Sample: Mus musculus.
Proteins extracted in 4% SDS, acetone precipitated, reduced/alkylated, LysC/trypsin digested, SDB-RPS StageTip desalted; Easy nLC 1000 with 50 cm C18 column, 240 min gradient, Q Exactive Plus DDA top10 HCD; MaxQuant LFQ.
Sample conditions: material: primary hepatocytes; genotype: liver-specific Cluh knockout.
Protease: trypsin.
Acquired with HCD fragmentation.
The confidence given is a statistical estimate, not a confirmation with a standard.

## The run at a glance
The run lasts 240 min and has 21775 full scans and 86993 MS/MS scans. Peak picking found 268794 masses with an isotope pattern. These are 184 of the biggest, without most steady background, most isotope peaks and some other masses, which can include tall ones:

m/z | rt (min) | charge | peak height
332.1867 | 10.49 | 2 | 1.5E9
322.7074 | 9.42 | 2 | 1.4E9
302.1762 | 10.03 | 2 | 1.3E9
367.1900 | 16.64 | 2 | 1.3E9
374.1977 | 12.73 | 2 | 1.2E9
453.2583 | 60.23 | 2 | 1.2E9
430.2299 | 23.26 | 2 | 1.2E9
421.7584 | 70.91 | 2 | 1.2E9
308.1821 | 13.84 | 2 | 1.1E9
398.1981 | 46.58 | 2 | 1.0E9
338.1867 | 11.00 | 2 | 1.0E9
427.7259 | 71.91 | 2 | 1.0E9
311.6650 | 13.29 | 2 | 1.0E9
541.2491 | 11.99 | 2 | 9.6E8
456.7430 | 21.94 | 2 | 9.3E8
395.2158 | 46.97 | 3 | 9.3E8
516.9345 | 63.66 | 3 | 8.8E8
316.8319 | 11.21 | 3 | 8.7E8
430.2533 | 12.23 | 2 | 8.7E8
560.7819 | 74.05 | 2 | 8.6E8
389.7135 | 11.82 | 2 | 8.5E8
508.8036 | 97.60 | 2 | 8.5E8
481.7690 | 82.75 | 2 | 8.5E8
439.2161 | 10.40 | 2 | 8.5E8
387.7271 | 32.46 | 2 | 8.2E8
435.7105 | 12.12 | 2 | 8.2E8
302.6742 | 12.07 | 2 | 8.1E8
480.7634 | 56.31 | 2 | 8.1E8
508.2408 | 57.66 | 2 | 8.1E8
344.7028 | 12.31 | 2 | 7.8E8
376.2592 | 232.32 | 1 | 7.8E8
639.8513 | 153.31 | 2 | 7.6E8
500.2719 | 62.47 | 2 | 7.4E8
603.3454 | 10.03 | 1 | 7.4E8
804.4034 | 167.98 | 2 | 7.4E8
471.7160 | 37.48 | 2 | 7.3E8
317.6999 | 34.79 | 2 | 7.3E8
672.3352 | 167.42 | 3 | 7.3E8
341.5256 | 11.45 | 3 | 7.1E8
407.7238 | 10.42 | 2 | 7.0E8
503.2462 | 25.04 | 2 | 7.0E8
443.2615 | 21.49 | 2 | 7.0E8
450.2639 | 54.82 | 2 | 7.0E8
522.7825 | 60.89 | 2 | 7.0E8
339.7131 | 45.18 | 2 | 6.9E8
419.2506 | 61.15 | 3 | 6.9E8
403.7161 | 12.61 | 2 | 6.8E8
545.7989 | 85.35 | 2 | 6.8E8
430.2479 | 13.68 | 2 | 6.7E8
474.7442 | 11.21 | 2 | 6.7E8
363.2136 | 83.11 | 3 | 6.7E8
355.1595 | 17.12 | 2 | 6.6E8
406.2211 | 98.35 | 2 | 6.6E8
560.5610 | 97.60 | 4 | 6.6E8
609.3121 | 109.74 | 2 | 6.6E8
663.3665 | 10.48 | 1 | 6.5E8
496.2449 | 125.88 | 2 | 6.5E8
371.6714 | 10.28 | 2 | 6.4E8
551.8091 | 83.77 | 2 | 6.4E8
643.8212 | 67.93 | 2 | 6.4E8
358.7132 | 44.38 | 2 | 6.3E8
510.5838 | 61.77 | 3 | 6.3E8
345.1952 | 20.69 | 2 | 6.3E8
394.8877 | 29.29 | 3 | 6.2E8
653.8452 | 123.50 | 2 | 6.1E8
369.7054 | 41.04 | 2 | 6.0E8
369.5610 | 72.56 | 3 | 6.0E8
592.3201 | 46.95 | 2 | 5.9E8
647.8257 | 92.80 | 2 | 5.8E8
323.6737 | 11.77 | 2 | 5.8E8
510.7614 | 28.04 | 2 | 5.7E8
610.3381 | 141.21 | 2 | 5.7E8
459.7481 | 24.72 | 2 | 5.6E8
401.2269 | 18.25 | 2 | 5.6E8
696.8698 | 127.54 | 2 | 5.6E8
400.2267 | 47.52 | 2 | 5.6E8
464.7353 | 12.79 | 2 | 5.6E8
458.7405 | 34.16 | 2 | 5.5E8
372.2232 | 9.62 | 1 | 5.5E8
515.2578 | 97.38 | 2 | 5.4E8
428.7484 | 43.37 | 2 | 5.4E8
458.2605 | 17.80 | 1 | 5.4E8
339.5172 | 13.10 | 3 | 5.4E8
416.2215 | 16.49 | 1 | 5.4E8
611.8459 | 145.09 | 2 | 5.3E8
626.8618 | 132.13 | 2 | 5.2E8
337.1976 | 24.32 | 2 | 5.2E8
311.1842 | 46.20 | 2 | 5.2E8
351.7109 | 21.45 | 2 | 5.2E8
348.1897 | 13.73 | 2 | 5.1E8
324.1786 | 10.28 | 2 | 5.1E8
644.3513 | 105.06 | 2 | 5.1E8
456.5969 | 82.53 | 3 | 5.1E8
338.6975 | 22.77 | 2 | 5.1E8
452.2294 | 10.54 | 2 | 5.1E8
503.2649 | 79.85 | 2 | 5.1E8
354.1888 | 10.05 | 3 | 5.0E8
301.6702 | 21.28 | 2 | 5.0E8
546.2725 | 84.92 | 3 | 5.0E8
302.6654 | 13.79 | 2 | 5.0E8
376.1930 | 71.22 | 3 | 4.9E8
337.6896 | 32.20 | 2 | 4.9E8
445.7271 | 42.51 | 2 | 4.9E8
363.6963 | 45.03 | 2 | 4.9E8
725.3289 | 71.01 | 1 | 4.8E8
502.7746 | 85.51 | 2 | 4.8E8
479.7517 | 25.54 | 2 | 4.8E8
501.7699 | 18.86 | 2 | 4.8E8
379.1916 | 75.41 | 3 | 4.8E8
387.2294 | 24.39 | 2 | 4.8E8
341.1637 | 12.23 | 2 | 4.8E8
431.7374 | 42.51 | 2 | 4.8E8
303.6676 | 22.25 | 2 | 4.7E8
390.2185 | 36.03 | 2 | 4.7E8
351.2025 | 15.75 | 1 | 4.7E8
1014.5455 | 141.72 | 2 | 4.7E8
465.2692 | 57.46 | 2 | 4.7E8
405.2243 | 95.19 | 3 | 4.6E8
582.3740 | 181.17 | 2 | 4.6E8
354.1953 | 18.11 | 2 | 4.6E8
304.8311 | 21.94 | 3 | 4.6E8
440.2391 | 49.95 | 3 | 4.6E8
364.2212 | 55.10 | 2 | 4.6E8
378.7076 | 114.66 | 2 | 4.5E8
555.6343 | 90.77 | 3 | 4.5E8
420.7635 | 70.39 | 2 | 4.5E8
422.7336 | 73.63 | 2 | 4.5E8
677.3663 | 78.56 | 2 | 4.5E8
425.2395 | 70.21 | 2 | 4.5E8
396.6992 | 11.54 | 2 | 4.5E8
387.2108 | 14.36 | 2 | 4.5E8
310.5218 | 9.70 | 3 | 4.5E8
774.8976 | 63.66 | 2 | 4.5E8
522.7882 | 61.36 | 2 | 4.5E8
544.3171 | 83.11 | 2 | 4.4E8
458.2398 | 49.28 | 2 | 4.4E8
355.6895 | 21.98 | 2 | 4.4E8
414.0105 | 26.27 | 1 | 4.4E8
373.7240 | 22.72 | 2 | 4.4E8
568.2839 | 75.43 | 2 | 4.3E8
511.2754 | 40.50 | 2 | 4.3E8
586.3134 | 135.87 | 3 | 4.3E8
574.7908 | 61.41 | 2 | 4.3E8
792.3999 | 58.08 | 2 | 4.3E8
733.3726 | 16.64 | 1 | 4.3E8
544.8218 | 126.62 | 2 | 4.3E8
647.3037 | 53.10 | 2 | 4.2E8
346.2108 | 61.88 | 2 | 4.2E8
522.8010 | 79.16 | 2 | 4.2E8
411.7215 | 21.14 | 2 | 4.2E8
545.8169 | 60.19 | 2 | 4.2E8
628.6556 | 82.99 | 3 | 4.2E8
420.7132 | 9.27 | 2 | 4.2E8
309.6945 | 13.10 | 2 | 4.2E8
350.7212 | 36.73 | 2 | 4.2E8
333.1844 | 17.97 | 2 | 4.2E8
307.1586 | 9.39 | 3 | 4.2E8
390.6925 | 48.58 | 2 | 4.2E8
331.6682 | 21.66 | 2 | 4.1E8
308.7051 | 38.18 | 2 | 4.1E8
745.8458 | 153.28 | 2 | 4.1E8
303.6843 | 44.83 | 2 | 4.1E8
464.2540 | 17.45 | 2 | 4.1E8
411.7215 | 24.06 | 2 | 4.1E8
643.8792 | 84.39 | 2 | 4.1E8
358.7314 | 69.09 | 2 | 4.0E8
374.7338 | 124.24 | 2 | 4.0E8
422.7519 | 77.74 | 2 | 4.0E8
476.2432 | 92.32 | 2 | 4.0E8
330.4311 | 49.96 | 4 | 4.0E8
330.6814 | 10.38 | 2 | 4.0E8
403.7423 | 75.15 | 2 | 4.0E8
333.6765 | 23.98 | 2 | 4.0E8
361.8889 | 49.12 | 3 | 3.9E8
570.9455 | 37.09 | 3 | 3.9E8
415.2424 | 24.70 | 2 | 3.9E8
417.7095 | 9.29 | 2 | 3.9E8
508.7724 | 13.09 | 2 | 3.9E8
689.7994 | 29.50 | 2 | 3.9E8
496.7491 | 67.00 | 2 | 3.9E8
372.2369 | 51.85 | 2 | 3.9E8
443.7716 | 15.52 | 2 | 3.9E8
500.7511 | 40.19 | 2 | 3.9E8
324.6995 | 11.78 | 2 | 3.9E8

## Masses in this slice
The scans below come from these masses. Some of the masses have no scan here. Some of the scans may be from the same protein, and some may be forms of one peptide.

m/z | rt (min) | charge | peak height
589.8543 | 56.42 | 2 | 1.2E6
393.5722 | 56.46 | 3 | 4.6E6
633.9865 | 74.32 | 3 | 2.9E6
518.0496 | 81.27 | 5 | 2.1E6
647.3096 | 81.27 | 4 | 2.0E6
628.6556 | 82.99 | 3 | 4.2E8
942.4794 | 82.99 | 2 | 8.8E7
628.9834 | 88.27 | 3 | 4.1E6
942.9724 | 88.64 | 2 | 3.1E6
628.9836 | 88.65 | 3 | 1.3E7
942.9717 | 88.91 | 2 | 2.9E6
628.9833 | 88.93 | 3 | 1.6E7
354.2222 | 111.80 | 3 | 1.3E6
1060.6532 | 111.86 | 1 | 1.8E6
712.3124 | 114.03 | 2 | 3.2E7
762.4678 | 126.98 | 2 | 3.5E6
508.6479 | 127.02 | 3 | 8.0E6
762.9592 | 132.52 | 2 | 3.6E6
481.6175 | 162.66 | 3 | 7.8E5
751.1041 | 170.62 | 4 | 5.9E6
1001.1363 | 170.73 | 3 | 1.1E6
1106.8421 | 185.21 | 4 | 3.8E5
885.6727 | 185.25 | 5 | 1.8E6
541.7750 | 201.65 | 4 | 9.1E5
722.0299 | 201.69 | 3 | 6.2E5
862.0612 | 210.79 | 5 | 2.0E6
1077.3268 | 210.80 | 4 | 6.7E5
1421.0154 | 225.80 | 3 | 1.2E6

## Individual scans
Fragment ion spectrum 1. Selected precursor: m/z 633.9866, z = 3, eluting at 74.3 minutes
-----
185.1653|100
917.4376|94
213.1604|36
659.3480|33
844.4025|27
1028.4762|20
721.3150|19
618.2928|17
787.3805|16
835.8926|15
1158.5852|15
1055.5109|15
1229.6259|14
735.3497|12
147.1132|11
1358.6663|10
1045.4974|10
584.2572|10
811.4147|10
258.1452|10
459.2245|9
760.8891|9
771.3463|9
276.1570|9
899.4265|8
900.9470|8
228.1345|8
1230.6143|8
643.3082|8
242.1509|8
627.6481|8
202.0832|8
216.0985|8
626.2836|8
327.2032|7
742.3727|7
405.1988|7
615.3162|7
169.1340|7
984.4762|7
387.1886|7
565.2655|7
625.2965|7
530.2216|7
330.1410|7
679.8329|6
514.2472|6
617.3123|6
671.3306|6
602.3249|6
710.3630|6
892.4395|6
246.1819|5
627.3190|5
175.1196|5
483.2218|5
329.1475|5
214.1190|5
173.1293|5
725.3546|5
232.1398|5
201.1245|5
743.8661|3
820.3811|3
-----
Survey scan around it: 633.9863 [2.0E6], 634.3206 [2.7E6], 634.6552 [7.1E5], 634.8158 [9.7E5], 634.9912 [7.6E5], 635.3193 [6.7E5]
Annotation: 185.17 (a2), 917.44 (y7), 213.16 (b2), 844.40 (y14^2), 1028.48 (y8-17), 721.32 (y5), 787.38 (y13^2), 835.89 (y14-17^2), 1158.59 (y9), 1229.63 (y10), 735.35 (y12-17^2), 147.11 (y1), 1358.67 (y11), 1045.50 (y8), 258.15 (y2-18), 459.22 (y7^2), 276.16 (y2), 899.43 (y7-18), 900.95 (y15^2), 228.13 (int LN), 242.15 (int LQ), 202.08 (int NS), 216.10 (int SQ), 327.20 (b3), 742.37 (b7), 405.20 (y3), 615.32 (y10^2), 387.19 (y3-18), 330.14 (int NSQ), 679.83 (y11^2), 514.25 (y8-18^2), 671.33 (b6), 892.44 (y15-17^2), 329.15 (int QEA), 725.35 (b7-17), 743.87 (y12^2), 820.38 (y6)
Sequences that fit:
1. VLNSQEALQPVH[Oxidation]YEEK (0.50)

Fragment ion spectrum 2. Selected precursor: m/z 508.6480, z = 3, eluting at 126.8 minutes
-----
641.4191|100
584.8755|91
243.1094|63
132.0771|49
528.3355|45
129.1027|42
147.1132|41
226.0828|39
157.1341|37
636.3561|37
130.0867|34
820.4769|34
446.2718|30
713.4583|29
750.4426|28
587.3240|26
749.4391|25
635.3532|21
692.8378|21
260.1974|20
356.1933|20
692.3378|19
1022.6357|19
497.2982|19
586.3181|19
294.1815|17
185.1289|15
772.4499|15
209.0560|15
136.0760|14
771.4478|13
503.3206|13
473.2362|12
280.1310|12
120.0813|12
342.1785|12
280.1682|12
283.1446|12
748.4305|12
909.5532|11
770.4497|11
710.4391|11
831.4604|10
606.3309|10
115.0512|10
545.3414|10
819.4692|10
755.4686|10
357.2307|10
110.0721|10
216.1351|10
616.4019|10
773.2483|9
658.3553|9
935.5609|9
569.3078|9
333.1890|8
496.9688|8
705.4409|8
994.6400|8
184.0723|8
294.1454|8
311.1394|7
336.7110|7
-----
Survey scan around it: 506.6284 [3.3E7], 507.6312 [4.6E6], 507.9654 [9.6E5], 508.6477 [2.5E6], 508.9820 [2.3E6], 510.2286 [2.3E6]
Annotation: 641.42 (y12^2), 584.88 (y11^2), 243.11 (b2), 528.34 (y10^2), 129.10 (y1-18), 147.11 (y1), 226.08 (b2-17), 130.09 (y1-17), 713.46 (y7), 260.20 (y2), 356.19 (b3), 503.32 (y5), 357.23 (y7^2), 616.40 (y6), 705.44 (y13^2)
Sequences that fit:
1. NQLISRVPLGSVIK (0.99)

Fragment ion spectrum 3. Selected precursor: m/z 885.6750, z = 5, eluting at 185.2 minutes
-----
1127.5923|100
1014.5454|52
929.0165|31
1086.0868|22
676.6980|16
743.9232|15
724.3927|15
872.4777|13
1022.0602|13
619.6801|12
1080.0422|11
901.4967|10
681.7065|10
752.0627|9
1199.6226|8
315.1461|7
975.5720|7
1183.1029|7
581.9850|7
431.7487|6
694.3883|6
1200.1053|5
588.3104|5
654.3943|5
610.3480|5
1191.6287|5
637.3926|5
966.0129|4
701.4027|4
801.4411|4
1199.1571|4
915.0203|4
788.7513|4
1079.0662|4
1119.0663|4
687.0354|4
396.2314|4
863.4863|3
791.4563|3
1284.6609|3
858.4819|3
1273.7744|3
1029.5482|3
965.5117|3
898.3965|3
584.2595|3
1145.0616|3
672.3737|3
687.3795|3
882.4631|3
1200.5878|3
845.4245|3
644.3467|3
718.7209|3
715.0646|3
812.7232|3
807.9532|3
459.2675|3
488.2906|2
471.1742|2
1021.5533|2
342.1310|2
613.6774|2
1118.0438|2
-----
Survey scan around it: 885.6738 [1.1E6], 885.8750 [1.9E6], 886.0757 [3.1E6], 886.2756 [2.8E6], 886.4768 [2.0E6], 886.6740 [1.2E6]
Annotation: 1127.59 (y20^2), 1014.55 (y18^2), 929.02 (b17^2), 1086.09 (b19^2), 676.70 (y18^3), 743.92 (y13^2), 724.39 (b19^3), 872.48 (b16^2), 1022.06 (b18^2), 619.68 (b17^3), 901.50 (y16^2), 681.71 (b18^3), 752.06 (y20^3), 315.15 (int WQ), 975.57 (b9), 1183.10 (y21-17^2), 581.99 (b16^3), 431.75 (b8^2), 694.39 (y12^2), 654.39 (b6), 610.35 (y10^2), 1191.63 (y21^2), 637.39 (b12^2), 966.01 (y17^2), 801.44 (y14^2), 1079.07 (y19^2), 396.23 (b7^2), 791.46 (b7), 1284.66 (y22^2), 1273.77 (b12), 584.26 (int PEDEI), 644.35 (y17^3), 807.95 (b15^2), 488.29 (b9^2), 471.17 (int PEDE), 342.13 (int PED)
Sequences that fit:
1. AAREILHAIGKIPEDEIWQPEPESLDVPARPITSTFLER (0.90)

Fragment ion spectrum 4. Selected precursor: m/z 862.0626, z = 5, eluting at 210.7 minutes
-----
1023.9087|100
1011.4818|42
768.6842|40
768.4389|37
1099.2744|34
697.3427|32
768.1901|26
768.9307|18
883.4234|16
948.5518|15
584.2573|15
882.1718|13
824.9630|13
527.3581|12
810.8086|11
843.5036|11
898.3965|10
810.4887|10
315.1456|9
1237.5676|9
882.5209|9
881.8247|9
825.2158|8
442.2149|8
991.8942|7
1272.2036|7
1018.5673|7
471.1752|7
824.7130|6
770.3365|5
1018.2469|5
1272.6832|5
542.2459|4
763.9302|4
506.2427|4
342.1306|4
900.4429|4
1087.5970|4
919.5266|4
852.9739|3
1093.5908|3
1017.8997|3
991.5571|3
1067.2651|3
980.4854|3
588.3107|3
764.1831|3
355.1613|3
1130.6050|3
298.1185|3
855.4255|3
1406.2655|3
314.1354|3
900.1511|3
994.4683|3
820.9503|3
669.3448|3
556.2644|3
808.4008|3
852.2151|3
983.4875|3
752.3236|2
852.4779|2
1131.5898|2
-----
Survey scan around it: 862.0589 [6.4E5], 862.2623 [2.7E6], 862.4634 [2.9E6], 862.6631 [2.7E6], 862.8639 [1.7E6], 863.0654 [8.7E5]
Annotation: 1023.91 (y28^3), 1011.48 (b8), 1099.27 (y30^3), 697.34 (b6), 883.42 (b7), 948.55 (y26^3), 584.26 (b5), 527.36 (y5), 843.50 (y23^3), 315.15 (int WQ), 1237.57 (b10), 991.89 (y27^3+i), 471.18 (int PEDE), 770.34 (int PEDEIW), 542.25 (int PESLD), 342.13 (int PED), 919.53 (y25^3), 991.56 (y27^3), 355.16 (int QPE), 855.43 (a7), 314.14 (int PES), 994.47 (b8-17), 669.34 (a6), 556.26 (a5), 983.49 (a8)
Sequences that fit:
1. IPEDEIWQPEPESLDVPARPITSTFLERHLPSVPGLLK (0.90)

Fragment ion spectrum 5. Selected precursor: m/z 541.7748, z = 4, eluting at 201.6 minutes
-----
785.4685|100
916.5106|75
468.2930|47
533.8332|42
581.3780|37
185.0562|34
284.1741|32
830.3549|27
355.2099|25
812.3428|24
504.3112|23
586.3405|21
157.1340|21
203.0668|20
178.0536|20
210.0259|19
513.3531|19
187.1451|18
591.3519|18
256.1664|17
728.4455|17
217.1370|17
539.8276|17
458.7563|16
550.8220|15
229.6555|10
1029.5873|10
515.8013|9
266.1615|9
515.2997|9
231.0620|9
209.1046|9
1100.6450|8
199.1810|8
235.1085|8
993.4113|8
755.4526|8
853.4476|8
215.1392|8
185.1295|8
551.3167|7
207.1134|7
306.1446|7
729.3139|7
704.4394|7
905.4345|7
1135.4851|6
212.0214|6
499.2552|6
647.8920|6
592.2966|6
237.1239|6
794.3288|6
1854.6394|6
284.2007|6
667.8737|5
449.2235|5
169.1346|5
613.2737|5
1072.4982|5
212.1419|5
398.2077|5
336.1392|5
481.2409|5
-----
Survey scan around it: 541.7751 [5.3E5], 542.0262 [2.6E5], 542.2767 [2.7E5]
Annotation: 785.47 (y7), 916.51 (y8), 468.29 (y4), 581.38 (y5), 284.17 (y2), 830.35 (b8), 355.21 (y3), 812.34 (b8-18), 586.34 (y11^2), 157.13 (int AI-28), 203.07 (a2), 256.17 (int AAI), 728.45 (y6), 458.76 (y8^2), 550.82 (y10^2), 1029.59 (y9), 515.80 (y9^2+i), 266.16 (y2-18), 515.30 (y9^2), 231.06 (b2), 209.10 (int AH), 1100.65 (y10), 235.11 (int YA), 993.41 (b9), 185.13 (int AI), 207.11 (int YA-28), 306.14 (int YAA), 729.31 (b7), 905.43 (b17^2), 1135.49 (b11), 667.87 (y12^2), 449.22 (int IMGF), 398.21 (int KPDG), 336.14 (int MGF)
Sequences that fit:
1. DDTKPDGTYAAIMGFILAHK (0.99)

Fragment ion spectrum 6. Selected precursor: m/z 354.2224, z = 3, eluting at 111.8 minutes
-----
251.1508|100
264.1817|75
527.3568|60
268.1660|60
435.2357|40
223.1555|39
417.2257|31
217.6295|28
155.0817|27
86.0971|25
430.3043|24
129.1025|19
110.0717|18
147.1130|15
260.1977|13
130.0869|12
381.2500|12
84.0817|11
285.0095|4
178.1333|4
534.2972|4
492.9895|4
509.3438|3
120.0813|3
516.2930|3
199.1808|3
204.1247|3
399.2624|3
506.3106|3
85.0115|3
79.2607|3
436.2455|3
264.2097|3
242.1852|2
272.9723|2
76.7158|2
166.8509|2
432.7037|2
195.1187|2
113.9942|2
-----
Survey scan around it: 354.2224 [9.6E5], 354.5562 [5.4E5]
Annotation: 251.15 (b2), 264.18 (y5^2), 527.36 (y5), 268.17 (int PGL), 435.24 (b4), 223.16 (a2), 417.23 (b4-18), 155.08 (int PG), 86.10 (immonium L/I), 430.30 (y4), 129.10 (y1-18), 110.07 (immonium H), 147.11 (y1), 260.20 (y2), 130.09 (y1-17), 381.25 (int PGLL), 84.08 (immonium K-17), 516.29 (b5-18), 242.19 (y2-18)
Sequences that fit:
1. HLPSVPGLLK (0.99)

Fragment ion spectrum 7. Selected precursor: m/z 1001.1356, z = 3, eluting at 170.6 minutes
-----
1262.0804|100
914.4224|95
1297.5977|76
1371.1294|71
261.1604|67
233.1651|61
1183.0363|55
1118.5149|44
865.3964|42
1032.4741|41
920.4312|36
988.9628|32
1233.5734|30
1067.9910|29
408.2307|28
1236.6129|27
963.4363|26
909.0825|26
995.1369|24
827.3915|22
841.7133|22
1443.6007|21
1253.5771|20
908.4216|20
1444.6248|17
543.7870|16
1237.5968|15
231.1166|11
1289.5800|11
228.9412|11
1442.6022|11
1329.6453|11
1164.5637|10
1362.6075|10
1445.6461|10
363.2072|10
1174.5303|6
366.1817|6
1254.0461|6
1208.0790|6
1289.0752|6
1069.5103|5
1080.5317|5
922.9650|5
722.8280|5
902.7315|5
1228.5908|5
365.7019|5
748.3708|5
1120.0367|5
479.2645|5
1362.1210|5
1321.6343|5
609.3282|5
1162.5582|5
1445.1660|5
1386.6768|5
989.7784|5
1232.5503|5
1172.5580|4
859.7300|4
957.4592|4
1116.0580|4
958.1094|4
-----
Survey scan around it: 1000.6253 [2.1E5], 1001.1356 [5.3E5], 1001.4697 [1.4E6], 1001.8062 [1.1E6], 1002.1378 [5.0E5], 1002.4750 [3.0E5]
Annotation: 1262.08 (y24^2), 914.42 (y26^3), 1297.60 (y25^2), 1371.13 (y26^2), 261.16 (b2), 233.17 (a2), 1183.04 (y22^2), 1118.51 (y21^2), 865.40 (y25^3), 1032.47 (y19^2), 920.43 (y17^2), 988.96 (y18^2), 1233.57 (y23^2), 1067.99 (y20^2), 408.23 (b3), 995.14 (prec-18^3), 827.39 (y16^2), 1253.58 (y24-17^2), 543.79 (y11^2), 1289.58 (y25-17^2+i), 1329.65 (y13-17), 1362.61 (y26-17^2), 1174.53 (y22-17^2), 366.18 (int FFA), 1289.08 (y25-17^2), 365.70 (y7^2), 748.37 (b7-18), 479.26 (b4), 1362.12 (y26-18^2), 1162.56 (b11)
Sequences that fit:
1. IFFAGTETASHWSGYMEGAVEAGERAAR (0.90)

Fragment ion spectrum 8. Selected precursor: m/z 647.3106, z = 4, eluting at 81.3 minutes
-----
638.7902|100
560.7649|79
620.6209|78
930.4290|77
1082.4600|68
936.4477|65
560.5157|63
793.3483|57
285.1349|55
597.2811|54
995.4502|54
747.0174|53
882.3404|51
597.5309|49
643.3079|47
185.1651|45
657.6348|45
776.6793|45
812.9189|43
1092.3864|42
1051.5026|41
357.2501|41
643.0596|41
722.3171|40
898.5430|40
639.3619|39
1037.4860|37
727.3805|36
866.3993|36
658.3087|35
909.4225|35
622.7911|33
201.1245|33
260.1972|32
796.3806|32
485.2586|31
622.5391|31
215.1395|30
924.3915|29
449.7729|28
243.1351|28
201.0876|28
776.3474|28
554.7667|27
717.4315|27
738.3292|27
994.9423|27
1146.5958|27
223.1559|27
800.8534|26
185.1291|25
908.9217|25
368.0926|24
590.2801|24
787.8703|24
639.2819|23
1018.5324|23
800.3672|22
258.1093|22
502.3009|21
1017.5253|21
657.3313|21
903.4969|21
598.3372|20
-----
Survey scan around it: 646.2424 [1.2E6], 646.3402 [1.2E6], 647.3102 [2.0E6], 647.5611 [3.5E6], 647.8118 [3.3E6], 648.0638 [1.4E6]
Annotation: 560.76 (y18^4+i), 620.62 (y15^3), 930.43 (y15^2), 560.52 (y18^4), 597.28 (y19^4), 995.45 (y16^2+i), 747.02 (y18^3), 597.53 (y19^4+i), 643.31 (prec-17^4+i), 776.68 (b19^3+i), 1051.50 (y17^2), 643.06 (prec-17^4), 639.36 (y5), 727.38 (b6), 909.42 (b15^2+i), 201.12 (b2), 260.20 (y2), 485.26 (b4), 776.35 (b19^3), 738.33 (b18^3), 994.94 (y16^2), 908.92 (b15^2), 787.87 (b13^2), 800.37 (y13^2), 502.30 (y4), 598.34 (b5)
Sequences that fit:
1. VTFHIEPYSNRDDQNMHQNIK (0.99)

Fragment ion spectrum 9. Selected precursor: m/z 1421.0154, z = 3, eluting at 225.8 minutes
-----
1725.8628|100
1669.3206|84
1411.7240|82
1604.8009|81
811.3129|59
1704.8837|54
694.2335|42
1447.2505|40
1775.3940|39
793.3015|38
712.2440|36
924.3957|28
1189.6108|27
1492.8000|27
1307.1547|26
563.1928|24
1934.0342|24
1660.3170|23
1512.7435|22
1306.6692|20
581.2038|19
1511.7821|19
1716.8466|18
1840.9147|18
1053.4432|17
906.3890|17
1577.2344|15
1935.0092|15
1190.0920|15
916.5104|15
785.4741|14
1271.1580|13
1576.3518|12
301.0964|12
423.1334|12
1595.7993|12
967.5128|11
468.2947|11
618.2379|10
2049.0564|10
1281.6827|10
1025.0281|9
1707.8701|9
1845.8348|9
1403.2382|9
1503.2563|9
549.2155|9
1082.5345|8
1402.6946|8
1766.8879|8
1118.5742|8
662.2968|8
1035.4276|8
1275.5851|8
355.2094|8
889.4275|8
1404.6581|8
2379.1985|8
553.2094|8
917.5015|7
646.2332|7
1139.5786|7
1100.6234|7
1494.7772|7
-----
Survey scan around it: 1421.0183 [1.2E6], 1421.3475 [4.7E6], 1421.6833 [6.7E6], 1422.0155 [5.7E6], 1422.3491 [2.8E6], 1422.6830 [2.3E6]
Against scan 5, the neutral mass is about 2096.95 Da heavier. The peaks in common include scan 5's y3, y4, y7, y8 and y10.
Annotation: 1725.86 (y32^2), 1669.32 (y31^2), 1411.72 (y26^2), 1604.80 (y30^2), 811.31 (b7), 1704.88 (y16), 694.23 (b6-18), 1447.25 (y27^2), 1775.39 (y33^2), 793.30 (b7-18), 712.24 (b6), 924.40 (b8), 1189.61 (y22^2), 1492.80 (y14), 563.19 (b5-18), 1934.03 (y18), 1660.32 (y31-18^2), 1306.67 (y24^2), 581.20 (b5), 1511.78 (y28^2), 1716.85 (y32-18^2), 1840.91 (y34^2), 1053.44 (b9), 906.39 (b8-18), 916.51 (y8), 785.47 (y7), 423.13 (b3), 1595.80 (y30-18^2), 967.51 (y18^2), 468.29 (y4), 2049.06 (y19), 1025.03 (y19^2), 1503.26 (y28-17^2), 1082.53 (y20^2), 1766.89 (y33-17^2), 1035.43 (b9-18), 355.21 (y3), 553.21 (a5), 1100.62 (y10)
Sequences that fit:
1. DFC[Carbamidomethyl]GTMVIEGEEAPIAYTLDDTKPDGTYAAIMGFILAHK (0.99)

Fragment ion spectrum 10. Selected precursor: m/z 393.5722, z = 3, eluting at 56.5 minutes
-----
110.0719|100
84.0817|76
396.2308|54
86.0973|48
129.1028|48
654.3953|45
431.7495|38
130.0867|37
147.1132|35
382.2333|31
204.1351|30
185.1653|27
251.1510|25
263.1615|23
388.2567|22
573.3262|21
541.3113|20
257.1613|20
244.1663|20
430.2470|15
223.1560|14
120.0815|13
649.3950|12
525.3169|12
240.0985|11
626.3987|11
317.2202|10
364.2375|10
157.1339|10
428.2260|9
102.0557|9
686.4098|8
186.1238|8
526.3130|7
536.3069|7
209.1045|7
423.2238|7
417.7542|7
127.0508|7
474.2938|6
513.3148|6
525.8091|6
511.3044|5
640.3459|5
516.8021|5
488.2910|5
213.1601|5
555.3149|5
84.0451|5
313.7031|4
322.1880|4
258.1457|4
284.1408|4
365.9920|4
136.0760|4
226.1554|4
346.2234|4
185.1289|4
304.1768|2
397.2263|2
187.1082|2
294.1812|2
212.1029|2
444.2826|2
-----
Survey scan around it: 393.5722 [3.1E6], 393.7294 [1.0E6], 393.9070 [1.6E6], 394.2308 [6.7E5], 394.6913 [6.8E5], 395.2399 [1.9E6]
Relative to scan 3, this peptide measures about 3245.64 Da lighter. Shared peaks include scan 3's b6, b7^2, b8^2 and b9^2.
Annotation: 110.07 (immonium H), 84.08 (immonium K-17), 396.23 (b7^2), 86.10 (immonium L/I), 129.10 (y1-18), 654.40 (b6), 431.75 (b8^2), 130.09 (y1-17), 147.11 (y1), 204.14 (y2), 251.15 (int LH), 263.16 (y5^2), 388.26 (y4), 541.31 (b5), 223.16 (int LH-28), 525.32 (y5), 626.40 (a6), 317.22 (y3), 364.24 (int ILH), 157.13 (int AI-28), 428.23 (b4), 102.06 (immonium E), 186.12 (y2-18), 209.10 (int HA), 513.31 (a5), 516.80 (b10^2), 488.29 (b9^2), 84.05 (immonium E-18), 322.19 (int LHA), 185.13 (int AI), 187.11 (y2-17), 294.18 (y8^3)
Sequences that fit:
1. AAREILHAIGK (0.99)

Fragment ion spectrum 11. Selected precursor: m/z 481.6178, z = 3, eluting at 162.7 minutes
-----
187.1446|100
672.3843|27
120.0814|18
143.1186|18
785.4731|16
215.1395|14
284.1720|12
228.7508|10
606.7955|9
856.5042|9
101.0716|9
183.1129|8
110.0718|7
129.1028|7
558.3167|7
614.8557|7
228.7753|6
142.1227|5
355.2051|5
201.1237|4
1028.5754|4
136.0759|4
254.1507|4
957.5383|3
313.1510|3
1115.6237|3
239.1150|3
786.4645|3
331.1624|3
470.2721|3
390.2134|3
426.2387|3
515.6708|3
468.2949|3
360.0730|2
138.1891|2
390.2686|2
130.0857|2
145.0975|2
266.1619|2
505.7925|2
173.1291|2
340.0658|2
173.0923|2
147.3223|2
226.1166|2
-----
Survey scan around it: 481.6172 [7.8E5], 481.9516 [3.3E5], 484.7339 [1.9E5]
Annotation: 187.14 (a2), 672.38 (y6), 120.08 (immonium F), 785.47 (y7), 215.14 (b2), 284.17 (y2), 856.50 (y8), 183.11 (int LS-18), 110.07 (immonium H), 129.10 (y1-18), 558.32 (y11^2), 614.86 (y12^2), 355.21 (y3), 201.12 (int LS), 1028.58 (y10), 957.54 (y9), 1115.62 (y11), 331.16 (int SATA), 470.27 (y9-18^2), 468.29 (y4), 130.09 (y1-17), 145.10 (int AT-28), 266.16 (y2-18), 505.79 (y10-18^2), 173.13 (int LS-28), 173.09 (int AT)
Sequences that fit:
1. TILSATALGFLAHK (0.99)

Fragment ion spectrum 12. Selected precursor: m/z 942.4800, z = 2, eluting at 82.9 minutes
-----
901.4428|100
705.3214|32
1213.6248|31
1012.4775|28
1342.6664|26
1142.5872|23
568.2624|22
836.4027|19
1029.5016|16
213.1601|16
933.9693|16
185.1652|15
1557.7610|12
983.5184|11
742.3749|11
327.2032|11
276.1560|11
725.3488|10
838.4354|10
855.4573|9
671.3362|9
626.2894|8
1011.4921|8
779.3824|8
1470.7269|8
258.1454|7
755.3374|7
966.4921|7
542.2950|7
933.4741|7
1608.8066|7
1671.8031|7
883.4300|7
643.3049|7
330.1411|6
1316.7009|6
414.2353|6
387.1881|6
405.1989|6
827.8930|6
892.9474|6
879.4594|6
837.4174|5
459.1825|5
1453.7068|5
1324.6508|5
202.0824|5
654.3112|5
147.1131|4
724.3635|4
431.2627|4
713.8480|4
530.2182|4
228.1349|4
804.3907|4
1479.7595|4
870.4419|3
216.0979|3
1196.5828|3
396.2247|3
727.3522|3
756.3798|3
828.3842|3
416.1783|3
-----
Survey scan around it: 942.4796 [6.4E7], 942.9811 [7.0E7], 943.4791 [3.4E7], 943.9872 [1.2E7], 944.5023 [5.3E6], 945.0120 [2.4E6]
Annotation: 901.44 (y7), 705.32 (y5), 1213.62 (y10), 1012.48 (y8-17), 1342.67 (y11), 1142.59 (y9), 568.26 (y4), 836.40 (y14^2), 1029.50 (y8), 213.16 (b2), 933.97 (prec-17^2), 185.17 (a2), 1557.76 (y13), 983.52 (b9), 742.37 (b7), 327.20 (b3), 276.16 (y2), 725.35 (b7-17), 838.44 (b8-17), 855.46 (b8), 671.34 (b6), 1011.49 (y8-18), 779.38 (y13^2), 1470.73 (y12), 258.15 (y2-18), 755.34 (int PVHYEE), 966.49 (b9-17), 542.30 (b5), 933.47 (prec-18^2), 1608.81 (b14), 1671.80 (y14), 883.43 (y7-18), 330.14 (int NSQ), 1316.70 (b12), 414.24 (b4), 387.19 (y3-18), 405.20 (y3), 827.89 (y14-17^2), 892.95 (y15^2), 459.18 (int NSQE), 1453.71 (y12-17), 1324.65 (y11-18), 202.08 (int NS), 654.31 (b6-17), 147.11 (y1), 724.36 (b7-18), 228.13 (int LN), 804.39 (y6), 1479.76 (b13), 216.10 (int SQ), 396.22 (b4-18), 727.35 (y12-17^2), 416.18 (int SQEA)
Sequences that fit:
1. VLNSQEALQPVHYEEK (0.99)

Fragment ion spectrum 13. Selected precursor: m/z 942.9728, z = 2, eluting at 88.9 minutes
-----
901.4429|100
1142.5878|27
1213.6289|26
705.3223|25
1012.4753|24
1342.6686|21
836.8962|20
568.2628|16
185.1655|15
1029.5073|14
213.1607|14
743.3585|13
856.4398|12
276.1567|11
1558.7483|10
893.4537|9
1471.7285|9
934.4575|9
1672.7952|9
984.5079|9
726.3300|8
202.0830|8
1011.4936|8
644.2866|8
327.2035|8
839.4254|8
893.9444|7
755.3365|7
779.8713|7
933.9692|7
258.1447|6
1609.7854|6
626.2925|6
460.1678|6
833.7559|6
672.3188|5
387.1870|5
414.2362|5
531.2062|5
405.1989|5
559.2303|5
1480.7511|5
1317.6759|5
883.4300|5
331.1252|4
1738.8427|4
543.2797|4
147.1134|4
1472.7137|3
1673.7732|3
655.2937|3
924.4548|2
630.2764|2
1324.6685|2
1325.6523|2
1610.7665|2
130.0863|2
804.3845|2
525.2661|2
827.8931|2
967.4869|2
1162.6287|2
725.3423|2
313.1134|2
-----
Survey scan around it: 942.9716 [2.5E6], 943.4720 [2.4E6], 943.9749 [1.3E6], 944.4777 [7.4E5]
Against scan 12, the neutral mass is about 0.99 Da heavier. The peaks in common include that scan's y4, y5, y6, y7, y8, y9, y10 and y11. Moved by the same mass: that scan's b5 to 543.28, b6 to 672.32, b7 to 743.36, b8 to 856.44, b9 to 984.51.
Annotation: 901.44 (y7), 1142.59 (y9), 1213.63 (y10), 705.32 (y5), 1012.48 (y8-17), 1342.67 (y11), 836.90 (y14^2), 568.26 (y4), 185.17 (a2), 1029.51 (y8), 213.16 (b2), 743.36 (b7), 856.44 (b8), 276.16 (y2), 1558.75 (y13), 1471.73 (y12), 934.46 (prec-17^2), 1672.80 (y14), 984.51 (b9), 726.33 (b7-17), 202.08 (int NS), 1011.49 (y8-18), 327.20 (b3), 839.43 (b8-17), 755.34 (int PVHYEE), 779.87 (y13^2), 933.97 (prec-18^2), 258.14 (y2-18), 1609.79 (b14), 626.29 (int PVHYE), 460.17 (int NSQ[Deamidated]E), 672.32 (b6), 387.19 (y3-18), 414.24 (b4), 405.20 (y3), 1480.75 (b13), 1317.68 (b12), 883.43 (y7-18), 331.13 (int NSQ[Deamidated]), 1738.84 (b15), 543.28 (b5), 147.11 (y1), 655.29 (b6-17), 1324.67 (y11-18), 1325.65 (y11-17), 130.09 (y1-17), 804.38 (y6), 525.27 (b5-18), 827.89 (y14-18^2), 967.49 (b9-17), 1162.63 (b11-18), 725.34 (b7-18), 313.11 (int NSQ[Deamidated]-18)
Sequences that fit:
1. VLNSQ[Deamidated]EALQPVHYEEK (0.99)

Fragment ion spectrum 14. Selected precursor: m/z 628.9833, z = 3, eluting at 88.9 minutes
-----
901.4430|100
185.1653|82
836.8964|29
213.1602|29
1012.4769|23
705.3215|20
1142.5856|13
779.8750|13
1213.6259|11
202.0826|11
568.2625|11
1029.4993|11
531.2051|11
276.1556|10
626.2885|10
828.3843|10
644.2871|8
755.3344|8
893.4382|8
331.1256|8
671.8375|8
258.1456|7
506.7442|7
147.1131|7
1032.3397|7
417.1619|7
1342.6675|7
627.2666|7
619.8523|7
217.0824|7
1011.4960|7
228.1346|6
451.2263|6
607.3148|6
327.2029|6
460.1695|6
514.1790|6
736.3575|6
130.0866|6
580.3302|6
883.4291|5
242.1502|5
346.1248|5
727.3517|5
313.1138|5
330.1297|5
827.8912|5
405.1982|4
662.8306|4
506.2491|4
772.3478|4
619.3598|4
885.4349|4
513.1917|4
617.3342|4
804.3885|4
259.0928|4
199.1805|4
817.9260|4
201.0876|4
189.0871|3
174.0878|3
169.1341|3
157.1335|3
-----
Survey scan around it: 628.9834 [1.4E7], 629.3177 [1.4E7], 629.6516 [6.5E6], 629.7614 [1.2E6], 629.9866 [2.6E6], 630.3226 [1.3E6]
Same neutral mass as scan 13, at another charge and at about the same time. Shared peaks include that scan's y6, y7, y8, y9, y10, y11, y13^2 and y14^2.
Annotation: 901.44 (y7), 185.17 (a2), 836.90 (y14^2), 213.16 (b2), 1012.48 (y8-17), 705.32 (y5), 1142.59 (y9), 779.88 (y13^2), 1213.63 (y10), 202.08 (int NS), 568.26 (y4), 1029.50 (y8), 276.16 (y2), 828.38 (y14-17^2), 755.33 (int PVHYEE), 893.44 (y15^2), 331.13 (int NSQ[Deamidated]), 671.84 (y11^2), 258.15 (y2-18), 506.74 (y8-17^2), 147.11 (y1), 417.16 (int SQ[Deamidated]EA), 1342.67 (y11), 217.08 (int SQ[Deamidated]), 1011.50 (y8-18), 228.13 (int LN), 451.23 (y7^2), 607.31 (y10^2), 327.20 (b3), 460.17 (int NSQ[Deamidated]E), 736.36 (y12^2), 130.09 (y1-17), 883.43 (y7-18), 242.15 (int LQ), 346.12 (int SQ[Deamidated]E), 727.35 (y12-18^2), 313.11 (int NSQ[Deamidated]-18), 330.13 (int Q[Deamidated]EA), 827.89 (y14-18^2), 405.20 (y3), 662.83 (y11-18^2), 506.25 (y8-18^2), 804.39 (y6), 259.09 (int Q[Deamidated]E), 201.09 (int EA), 189.09 (int SQ[Deamidated]-28), 174.09 (int NS-28)
Sequences that fit:
1. VLNSQ[Deamidated]EALQPVHYEEK (0.99)

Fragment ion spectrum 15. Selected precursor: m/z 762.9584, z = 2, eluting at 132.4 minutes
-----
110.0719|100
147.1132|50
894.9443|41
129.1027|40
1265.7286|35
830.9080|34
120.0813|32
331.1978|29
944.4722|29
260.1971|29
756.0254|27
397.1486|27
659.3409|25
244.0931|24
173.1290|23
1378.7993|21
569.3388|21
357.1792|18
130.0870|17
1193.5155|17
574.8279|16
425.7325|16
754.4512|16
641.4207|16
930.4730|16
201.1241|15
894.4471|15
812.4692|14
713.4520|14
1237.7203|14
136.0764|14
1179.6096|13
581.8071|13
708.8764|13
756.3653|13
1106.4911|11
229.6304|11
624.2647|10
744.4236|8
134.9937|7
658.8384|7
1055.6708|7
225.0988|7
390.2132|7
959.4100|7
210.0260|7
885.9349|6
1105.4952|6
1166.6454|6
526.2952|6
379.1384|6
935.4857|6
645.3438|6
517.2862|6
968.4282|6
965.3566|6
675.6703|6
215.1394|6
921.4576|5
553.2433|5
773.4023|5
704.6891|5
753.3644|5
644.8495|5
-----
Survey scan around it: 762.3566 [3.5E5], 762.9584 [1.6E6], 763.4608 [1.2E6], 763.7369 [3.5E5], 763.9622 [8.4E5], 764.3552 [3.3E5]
Against scan 2, this peptide measures about 0.98 Da heavier. The peaks in common include scan 2's y1, y2, y7 and y12^2. Moved by the same mass: scan 2's b2 to 244.09, b3 to 357.18.
Annotation: 147.11 (y1), 129.10 (y1-18), 1265.73 (b12), 260.20 (y2), 244.09 (b2), 1378.80 (b13), 357.18 (b3), 130.09 (y1-17), 574.83 (b11-18^2), 754.45 (prec-17^2), 641.42 (y12^2), 812.47 (b7), 713.45 (y7), 1055.67 (y10), 1166.65 (b11)
Sequences that fit:
1. N[Deamidated]QLISRVPLGSVIK (0.60)
2. NQ[Deamidated]LISRVPLGSVIK (0.40)
The site of the modification is ambiguous.

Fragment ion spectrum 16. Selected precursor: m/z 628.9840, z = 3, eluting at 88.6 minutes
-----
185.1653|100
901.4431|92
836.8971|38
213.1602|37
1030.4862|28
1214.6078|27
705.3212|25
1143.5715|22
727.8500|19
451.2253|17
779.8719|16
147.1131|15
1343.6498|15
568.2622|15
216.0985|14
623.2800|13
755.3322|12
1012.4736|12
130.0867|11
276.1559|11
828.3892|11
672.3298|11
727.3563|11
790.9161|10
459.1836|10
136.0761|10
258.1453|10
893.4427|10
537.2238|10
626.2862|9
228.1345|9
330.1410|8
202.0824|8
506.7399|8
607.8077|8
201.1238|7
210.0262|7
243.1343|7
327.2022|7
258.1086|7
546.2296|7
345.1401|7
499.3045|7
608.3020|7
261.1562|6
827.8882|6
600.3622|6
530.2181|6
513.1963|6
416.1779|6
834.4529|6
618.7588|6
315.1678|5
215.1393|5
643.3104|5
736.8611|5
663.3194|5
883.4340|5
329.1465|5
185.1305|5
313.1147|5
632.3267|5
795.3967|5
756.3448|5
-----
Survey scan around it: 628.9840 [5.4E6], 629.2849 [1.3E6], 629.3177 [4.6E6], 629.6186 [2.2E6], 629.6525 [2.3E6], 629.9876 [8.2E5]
Same neutral mass as scan 13, at another charge and at about the same time. A modification may sit on another residue here, which would move the fragments between the two sites. The peaks in common include scan 13's b3, y1, y2, y4, y5, y7, y13^2 and y14^2.
Annotation: 185.17 (a2), 901.44 (y7), 836.90 (y14^2), 213.16 (b2), 1030.49 (y8), 1214.61 (y10), 705.32 (y5), 1143.57 (y9), 727.85 (y12-17^2), 451.23 (y7^2), 779.87 (y13^2), 147.11 (y1), 1343.65 (y11), 568.26 (y4), 216.10 (int SQ), 755.33 (int PVHYEE), 1012.47 (y8-18), 130.09 (y1-17), 276.16 (y2), 828.39 (y14-17^2), 672.33 (y11^2), 727.36 (y12-18^2), 459.18 (int NSQE), 136.08 (immonium Y), 258.15 (y2-18), 893.44 (y15^2), 228.13 (int LN), 330.14 (int NSQ), 202.08 (int NS), 506.74 (y8-18^2), 607.81 (y10^2), 243.13 (int LQ[Deamidated]), 327.20 (b3), 258.11 (int QE), 345.14 (int SQE), 827.89 (y14-18^2), 416.18 (int SQEA), 315.17 (int LNS), 215.14 (int LQ[Deamidated]-28), 663.32 (y11-18^2), 883.43 (y7-18), 329.15 (int QEA), 185.13 (int AL)
Sequences that fit:
1. VLNSQEALQ[Deamidated]PVHYEEK (0.99)

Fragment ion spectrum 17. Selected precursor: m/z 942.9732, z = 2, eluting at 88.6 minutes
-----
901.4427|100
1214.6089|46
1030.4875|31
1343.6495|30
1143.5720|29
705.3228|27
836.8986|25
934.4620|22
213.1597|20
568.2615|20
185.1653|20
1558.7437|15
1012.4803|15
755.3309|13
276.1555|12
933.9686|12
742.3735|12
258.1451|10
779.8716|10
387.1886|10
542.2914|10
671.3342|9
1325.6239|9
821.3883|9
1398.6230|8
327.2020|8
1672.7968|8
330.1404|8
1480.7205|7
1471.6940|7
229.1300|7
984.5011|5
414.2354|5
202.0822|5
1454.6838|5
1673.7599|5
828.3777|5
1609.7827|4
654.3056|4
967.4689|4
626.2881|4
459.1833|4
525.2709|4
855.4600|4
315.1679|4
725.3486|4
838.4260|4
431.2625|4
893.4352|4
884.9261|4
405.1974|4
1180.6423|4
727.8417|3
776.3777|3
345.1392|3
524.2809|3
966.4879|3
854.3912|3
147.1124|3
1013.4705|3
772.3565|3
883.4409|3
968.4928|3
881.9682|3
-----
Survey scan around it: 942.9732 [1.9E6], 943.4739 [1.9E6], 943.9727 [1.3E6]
The same precursor as scan 13 and at about the same time. A modification may sit on another residue here, which would move the fragments between the two sites. Shared peaks include scan 13's y3, y4, y5, y7, y13, y13^2, y14 and y14^2.
Annotation: 901.44 (y7), 1214.61 (y10), 1030.49 (y8), 1343.65 (y11), 1143.57 (y9), 705.32 (y5), 836.90 (y14^2), 934.46 (prec-17^2), 213.16 (b2), 568.26 (y4), 185.17 (a2), 1558.74 (y13), 1012.48 (y8-18), 755.33 (int PVHYEE), 276.16 (y2), 933.97 (prec-18^2), 742.37 (b7), 258.15 (y2-18), 779.87 (y13^2), 387.19 (y3-18), 542.29 (b5), 671.33 (b6), 1325.62 (y11-18), 327.20 (b3), 1672.80 (y14), 330.14 (int NSQ), 1480.72 (b13), 1471.69 (y12), 984.50 (b9), 414.24 (b4), 202.08 (int NS), 1454.68 (y12-17), 828.38 (y14-17^2), 1609.78 (b14), 654.31 (b6-17), 967.47 (b9-17), 459.18 (int NSQE), 525.27 (b5-17), 855.46 (b8), 315.17 (int LNS), 725.35 (b7-17), 838.43 (b8-17), 893.44 (y15^2), 884.93 (y15-17^2), 405.20 (y3), 727.84 (y12-17^2), 345.14 (int SQE), 524.28 (b5-18), 966.49 (b9-18), 147.11 (y1), 1013.47 (y8-17), 883.44 (y7-18)
Sequences that fit:
1. VLNSQEALQ[Deamidated]PVHYEEK (0.99)

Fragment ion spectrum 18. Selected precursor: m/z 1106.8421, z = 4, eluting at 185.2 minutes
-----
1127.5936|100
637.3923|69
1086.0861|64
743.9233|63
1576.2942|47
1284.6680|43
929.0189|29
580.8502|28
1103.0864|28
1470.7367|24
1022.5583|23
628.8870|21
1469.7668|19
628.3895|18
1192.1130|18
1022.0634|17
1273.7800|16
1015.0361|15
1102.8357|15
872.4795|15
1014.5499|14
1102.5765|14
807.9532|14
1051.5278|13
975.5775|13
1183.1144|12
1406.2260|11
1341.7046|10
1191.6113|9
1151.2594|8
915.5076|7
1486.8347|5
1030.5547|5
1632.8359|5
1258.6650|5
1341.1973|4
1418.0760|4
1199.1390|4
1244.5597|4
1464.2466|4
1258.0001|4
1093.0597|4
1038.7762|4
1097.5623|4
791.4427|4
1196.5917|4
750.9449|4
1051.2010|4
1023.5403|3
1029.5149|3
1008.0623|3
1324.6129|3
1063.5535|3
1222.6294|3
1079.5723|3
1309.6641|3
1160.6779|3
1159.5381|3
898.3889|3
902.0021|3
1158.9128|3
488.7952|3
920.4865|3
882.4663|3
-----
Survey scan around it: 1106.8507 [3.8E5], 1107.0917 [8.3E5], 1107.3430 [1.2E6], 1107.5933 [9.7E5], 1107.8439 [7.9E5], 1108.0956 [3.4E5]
The same neutral mass as scan 3, at another charge and at about the same time. Shared peaks include scan 3's b17^2, b18^2, b19^2, y13^2, y18^2, y20^2, y21^2 and y22^2.
Annotation: 1127.59 (y20^2), 637.39 (b12^2), 1086.09 (b19^2), 743.92 (y13^2), 1576.29 (y27^2), 1284.67 (y22^2), 929.02 (b17^2), 580.85 (b11^2), 1103.09 (prec-17^4+2i), 1022.56 (b18^2+i), 628.89 (b12-17^2), 1469.77 (b26^2), 628.39 (b12-18^2), 1192.11 (y21^2+i), 1022.06 (b18^2), 1273.78 (b12), 1102.84 (prec-17^4+i), 872.48 (b16^2), 1014.55 (y18^2), 1102.58 (prec-17^4), 807.95 (b15^2), 975.58 (b9), 1183.11 (y21-17^2), 1341.70 (y23^2+i), 1191.61 (y21^2), 1486.83 (y13), 1632.84 (y28^2), 1341.20 (y23^2), 1199.14 (b21^2), 791.44 (b7), 1051.20 (y27^3), 1160.68 (b11), 920.49 (b17-17^2)
Sequences that fit:
1. AAREILHAIGKIPEDEIWQPEPESLDVPARPITSTFLER (0.90)

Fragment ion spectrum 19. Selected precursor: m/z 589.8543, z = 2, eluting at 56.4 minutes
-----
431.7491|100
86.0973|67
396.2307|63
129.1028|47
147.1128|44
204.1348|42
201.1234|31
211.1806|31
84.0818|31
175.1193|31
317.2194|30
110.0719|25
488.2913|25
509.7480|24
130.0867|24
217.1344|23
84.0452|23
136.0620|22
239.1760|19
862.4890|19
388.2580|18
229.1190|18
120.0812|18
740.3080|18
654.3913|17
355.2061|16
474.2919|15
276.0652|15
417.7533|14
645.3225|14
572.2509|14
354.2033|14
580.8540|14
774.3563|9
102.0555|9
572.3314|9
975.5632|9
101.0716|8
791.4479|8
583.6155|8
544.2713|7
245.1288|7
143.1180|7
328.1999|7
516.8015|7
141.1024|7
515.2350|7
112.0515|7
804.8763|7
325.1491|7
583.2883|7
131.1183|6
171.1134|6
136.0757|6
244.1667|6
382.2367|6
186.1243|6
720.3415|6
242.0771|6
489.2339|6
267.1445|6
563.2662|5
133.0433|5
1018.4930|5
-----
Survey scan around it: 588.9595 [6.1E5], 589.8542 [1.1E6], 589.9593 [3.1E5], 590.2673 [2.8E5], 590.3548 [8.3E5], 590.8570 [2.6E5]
The same neutral mass as scan 10, in a different charge state and at about the same time. Recurring here: scan 10's b7^2, b8^2, b9^2, b10^2, y1, y2, y3 and y4.
Annotation: 431.75 (b8^2), 86.10 (immonium L/I), 396.23 (b7^2), 129.10 (y1-18), 147.11 (y1), 204.13 (y2), 84.08 (immonium K-17), 317.22 (y3), 110.07 (immonium H), 488.29 (b9^2), 130.09 (y1-17), 84.05 (immonium E-18), 862.49 (b8), 388.26 (y4), 654.39 (b6), 580.85 (prec-18^2), 102.06 (immonium E), 791.45 (b7), 143.12 (int IG-28), 516.80 (b10^2), 171.11 (int IG), 186.12 (y2-18)
Sequences that fit:
1. AAREILHAIGK (0.99)

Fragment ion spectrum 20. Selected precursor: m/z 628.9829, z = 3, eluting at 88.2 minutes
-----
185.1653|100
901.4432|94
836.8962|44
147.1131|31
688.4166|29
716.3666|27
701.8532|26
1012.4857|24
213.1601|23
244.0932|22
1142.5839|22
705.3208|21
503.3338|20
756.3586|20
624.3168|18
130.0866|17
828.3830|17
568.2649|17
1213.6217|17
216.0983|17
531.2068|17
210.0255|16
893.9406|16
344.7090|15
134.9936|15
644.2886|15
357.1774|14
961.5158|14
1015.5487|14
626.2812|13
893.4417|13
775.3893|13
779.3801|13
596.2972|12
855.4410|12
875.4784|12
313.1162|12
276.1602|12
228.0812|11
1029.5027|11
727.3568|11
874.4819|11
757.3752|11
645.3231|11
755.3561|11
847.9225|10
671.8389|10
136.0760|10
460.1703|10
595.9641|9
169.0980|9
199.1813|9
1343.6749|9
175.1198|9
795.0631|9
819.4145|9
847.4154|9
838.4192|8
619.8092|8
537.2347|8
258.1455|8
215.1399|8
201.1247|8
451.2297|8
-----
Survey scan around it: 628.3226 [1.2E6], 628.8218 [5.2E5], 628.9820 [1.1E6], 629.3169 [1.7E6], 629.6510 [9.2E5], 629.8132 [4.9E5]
The same precursor as scan 14. A modification may sit on another residue here, which would move the fragments between the two sites. Shared peaks include that scan's y7, y7^2, y8, y9, y10, y11^2, y14^2 and y15^2.
Annotation: 185.17 (a2), 901.44 (y7), 836.90 (y14^2), 147.11 (y1), 1012.49 (y8-17), 213.16 (b2), 1142.58 (y9), 705.32 (y5), 130.09 (y1-17), 828.38 (y14-17^2), 568.26 (y4), 1213.62 (y10), 216.10 (int SQ), 893.94 (y15^2+i), 893.44 (y15^2), 779.38 (y13^2), 596.30 (y15^3+i), 276.16 (y2), 1029.50 (y8), 727.36 (y12-17^2), 671.84 (y11^2), 136.08 (immonium Y), 460.17 (int N[Deamidated]SQE), 595.96 (y15^3), 258.15 (y2-18), 451.23 (y7^2)
Sequences that fit:
1. VLN[Deamidated]SQEALQPVHYEEK (0.95)
2. VLNSQ[Deamidated]EALQPVHYEEK (0.05)
The site of the modification is ambiguous.

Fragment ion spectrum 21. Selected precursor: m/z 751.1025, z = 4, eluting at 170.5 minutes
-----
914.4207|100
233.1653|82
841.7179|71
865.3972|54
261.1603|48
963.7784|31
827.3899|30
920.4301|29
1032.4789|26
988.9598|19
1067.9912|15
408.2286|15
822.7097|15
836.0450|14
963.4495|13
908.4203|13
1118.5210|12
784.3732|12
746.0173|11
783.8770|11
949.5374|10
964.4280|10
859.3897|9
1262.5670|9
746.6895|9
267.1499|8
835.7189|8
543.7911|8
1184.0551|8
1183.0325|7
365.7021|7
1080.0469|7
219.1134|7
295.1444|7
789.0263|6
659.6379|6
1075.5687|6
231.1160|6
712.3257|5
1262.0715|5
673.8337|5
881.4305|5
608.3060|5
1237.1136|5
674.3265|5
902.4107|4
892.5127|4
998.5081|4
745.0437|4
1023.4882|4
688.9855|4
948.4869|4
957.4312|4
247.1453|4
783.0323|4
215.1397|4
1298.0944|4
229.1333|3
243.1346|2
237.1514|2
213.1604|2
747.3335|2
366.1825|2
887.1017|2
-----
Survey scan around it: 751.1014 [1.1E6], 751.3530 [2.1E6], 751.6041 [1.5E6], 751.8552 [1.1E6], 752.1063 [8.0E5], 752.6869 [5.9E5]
The same neutral mass as scan 7, in a different charge state and at about the same time. Shared peaks include scan 7's y18^2, y19^2, y20^2, y21^2, y22^2, y24^2, y25^3 and y26^3.
Annotation: 914.42 (y26^3), 233.17 (a2), 841.72 (y24^3), 865.40 (y25^3), 261.16 (b2), 963.78 (y27^3+i), 827.39 (y16^2), 920.43 (y17^2), 1032.48 (y19^2), 988.96 (y18^2), 1067.99 (y20^2), 408.23 (b3), 822.71 (y23^3), 963.45 (y27^3), 1118.52 (y21^2), 784.37 (y15^2+i), 746.02 (y21^3), 783.88 (y15^2), 1262.57 (y24^2+i), 267.15 (int FF-28), 543.79 (y11^2), 1183.03 (y22^2), 365.70 (y7^2), 219.11 (int FA), 295.14 (int FF), 789.03 (y22^3), 659.64 (y18^3), 712.33 (y20^3), 1262.07 (y24^2), 673.83 (y13^2), 608.31 (y12^2), 229.13 (y2-17), 237.15 (y4^2), 366.18 (int FFA)
Sequences that fit:
1. IFFAGTETASHWSGYMEGAVEAGERAAR (0.99)

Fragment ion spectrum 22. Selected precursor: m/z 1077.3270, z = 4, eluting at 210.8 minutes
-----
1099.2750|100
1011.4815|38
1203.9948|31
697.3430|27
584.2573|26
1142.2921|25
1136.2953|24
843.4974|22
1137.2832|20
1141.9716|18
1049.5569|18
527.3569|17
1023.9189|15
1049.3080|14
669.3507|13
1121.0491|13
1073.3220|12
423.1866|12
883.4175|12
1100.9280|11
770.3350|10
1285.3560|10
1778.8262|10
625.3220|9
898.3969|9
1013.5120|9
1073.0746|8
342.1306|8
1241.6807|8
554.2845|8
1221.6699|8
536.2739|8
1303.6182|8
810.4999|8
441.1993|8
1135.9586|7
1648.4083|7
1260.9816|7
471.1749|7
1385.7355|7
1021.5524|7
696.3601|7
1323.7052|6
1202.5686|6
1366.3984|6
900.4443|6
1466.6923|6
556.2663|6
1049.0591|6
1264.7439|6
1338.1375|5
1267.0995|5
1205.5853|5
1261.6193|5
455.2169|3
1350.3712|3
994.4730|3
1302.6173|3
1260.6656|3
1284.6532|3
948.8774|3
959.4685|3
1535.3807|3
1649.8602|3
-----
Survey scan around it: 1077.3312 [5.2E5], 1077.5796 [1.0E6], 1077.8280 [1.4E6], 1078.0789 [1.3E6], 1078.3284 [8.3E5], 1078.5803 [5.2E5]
Same neutral mass as scan 4, at another charge and at about the same time. Recurring here: scan 4's b5, b6, b7, b8, y5, y23^3, y28^3 and y30^3.
Annotation: 1099.28 (y30^3), 1011.48 (b8), 1203.99 (y32^3), 697.34 (b6), 584.26 (b5), 843.50 (y23^3), 1141.97 (y31^3), 1049.56 (y37^4+2i), 527.36 (y5), 1023.92 (y28^3), 1049.31 (y37^4+i), 669.35 (a6), 1073.32 (prec-17^4+i), 883.42 (b7), 770.34 (int PEDEIW), 1778.83 (b15), 1073.07 (prec-17^4), 342.13 (int PED), 1241.68 (y33^3), 810.50 (y8), 1648.41 (y30^2), 471.17 (int PEDE), 556.27 (a5), 1049.06 (y37^4), 1264.74 (y23^2), 455.22 (b4), 1260.67 (b33^3), 1535.38 (y28^2)
Sequences that fit:
1. IPEDEIWQPEPESLDVPARPITSTFLERHLPSVPGLLK (0.60)

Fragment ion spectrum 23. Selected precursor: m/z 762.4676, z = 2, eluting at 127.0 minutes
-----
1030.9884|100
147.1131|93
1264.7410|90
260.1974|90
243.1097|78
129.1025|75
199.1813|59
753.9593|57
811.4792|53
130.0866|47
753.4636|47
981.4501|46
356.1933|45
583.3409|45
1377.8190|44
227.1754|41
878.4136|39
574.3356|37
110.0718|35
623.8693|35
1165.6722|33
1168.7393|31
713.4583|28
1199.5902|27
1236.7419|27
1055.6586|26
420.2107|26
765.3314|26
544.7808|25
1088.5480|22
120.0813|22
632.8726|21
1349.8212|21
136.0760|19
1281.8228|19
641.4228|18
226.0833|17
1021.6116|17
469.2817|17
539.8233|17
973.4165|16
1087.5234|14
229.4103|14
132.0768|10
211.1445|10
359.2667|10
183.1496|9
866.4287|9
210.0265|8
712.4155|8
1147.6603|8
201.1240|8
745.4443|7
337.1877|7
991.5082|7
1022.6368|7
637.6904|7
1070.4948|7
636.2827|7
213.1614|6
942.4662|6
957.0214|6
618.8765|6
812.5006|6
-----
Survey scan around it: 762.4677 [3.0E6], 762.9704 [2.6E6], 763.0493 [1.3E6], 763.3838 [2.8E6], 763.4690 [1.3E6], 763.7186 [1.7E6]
Same neutral mass as scan 2, at another charge and at about the same time. Shared peaks include that scan's b2, b3, y1, y2, y7 and y12^2.
Annotation: 147.11 (y1), 1264.74 (b12), 260.20 (y2), 243.11 (b2), 129.10 (y1-18), 753.96 (prec-17^2), 811.48 (b7), 130.09 (y1-17), 753.46 (prec-18^2), 356.19 (b3), 583.34 (b11^2), 1377.82 (b13), 574.34 (b11-18^2), 623.87 (b12-18^2), 1165.67 (b11), 1168.74 (y11), 713.46 (y7), 1236.74 (a12), 1055.66 (y10), 632.87 (b12^2), 1349.82 (a13), 1281.82 (y12), 641.42 (y12^2), 226.08 (b2-17), 1021.61 (b9), 469.28 (b4), 539.82 (b10^2), 211.14 (int PL), 359.27 (y3), 183.15 (int PL-28), 712.42 (b6), 1147.66 (b11-18), 201.12 (int IS), 213.16 (int VI)
Sequences that fit:
1. NQLISRVPLGSVIK (0.99)
Probably mixed in: LLVDDDRGVSEPLLETDTGDK (3+), giving 227.18 (b2), 420.21 (y4), 636.28 (y6), 765.33 (y7), 878.41 (y8), 1088.55 (y10), 1199.59 (b11)

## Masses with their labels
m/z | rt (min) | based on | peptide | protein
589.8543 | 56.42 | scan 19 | AAREILHAIGK | Maob
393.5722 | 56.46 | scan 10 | AAREILHAIGK | Maob
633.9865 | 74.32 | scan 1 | VLNSQEALQPVH[Oxidation]YEEK (only a guess) | Maob, if the peptide is right
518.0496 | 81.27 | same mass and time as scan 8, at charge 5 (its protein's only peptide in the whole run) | VTFHIEPYSNRDDQNMHQNIK | Manea (rests on one peptide)
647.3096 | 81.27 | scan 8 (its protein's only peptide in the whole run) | VTFHIEPYSNRDDQNMHQNIK | Manea (rests on one peptide)
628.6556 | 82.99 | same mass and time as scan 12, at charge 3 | VLNSQEALQPVHYEEK | Maob
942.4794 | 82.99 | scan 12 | VLNSQEALQPVHYEEK | Maob
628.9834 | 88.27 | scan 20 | VLN[Deamidated]SQEALQPVHYEEK (site uncertain) | Maob
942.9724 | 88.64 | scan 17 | VLNSQEALQ[Deamidated]PVHYEEK | Maob
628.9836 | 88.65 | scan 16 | VLNSQEALQ[Deamidated]PVHYEEK | Maob
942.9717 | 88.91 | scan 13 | VLNSQ[Deamidated]EALQPVHYEEK | Maob
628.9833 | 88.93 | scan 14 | VLNSQ[Deamidated]EALQPVHYEEK | Maob
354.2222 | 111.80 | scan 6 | HLPSVPGLLK | Maob
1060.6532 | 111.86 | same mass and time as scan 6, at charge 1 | HLPSVPGLLK | Maob
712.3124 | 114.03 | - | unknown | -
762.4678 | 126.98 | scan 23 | NQLISRVPLGSVIK | Maob
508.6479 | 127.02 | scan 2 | NQLISRVPLGSVIK | Maob
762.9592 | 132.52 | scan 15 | N[Deamidated]QLISRVPLGSVIK (site uncertain) | Maob
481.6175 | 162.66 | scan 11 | TILSATALGFLAHK | Maob
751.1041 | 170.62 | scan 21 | IFFAGTETASHWSGYMEGAVEAGERAAR | Maob
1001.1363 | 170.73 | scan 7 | IFFAGTETASHWSGYMEGAVEAGERAAR | Maob
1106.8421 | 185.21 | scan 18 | AAREILHAIGKIPEDEIWQPEPESLDVPARPITSTFLER | Maob
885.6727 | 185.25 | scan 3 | AAREILHAIGKIPEDEIWQPEPESLDVPARPITSTFLER | Maob
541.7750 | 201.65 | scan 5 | DDTKPDGTYAAIMGFILAHK | Maob
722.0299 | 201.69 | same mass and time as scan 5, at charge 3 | DDTKPDGTYAAIMGFILAHK | Maob
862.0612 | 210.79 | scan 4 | IPEDEIWQPEPESLDVPARPITSTFLERHLPSVPGLLK | Maob
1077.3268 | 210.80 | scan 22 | IPEDEIWQPEPESLDVPARPITSTFLERHLPSVPGLLK (uncertain) | Maob, if the peptide is right
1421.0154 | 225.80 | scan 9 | DFC[Carbamidomethyl]GTMVIEGEEAPIAYTLDDTKPDGTYAAIMGFILAHK | Maob

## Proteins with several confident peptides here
- Scans 2, 3, 4, 5, 6, 7, 9, 10, 11, 12, 13, 14, 15, 16, 17, 18, 19, 20, 21 and 23: 10 peptides of Amine oxidase [flavin-containing] B (Maob, Q8BW75). These scans cover residues 283-296, 310-348, 371-386, 421-494 and 500-513 of its 520 residues. Scans 1 and 22 may belong here too.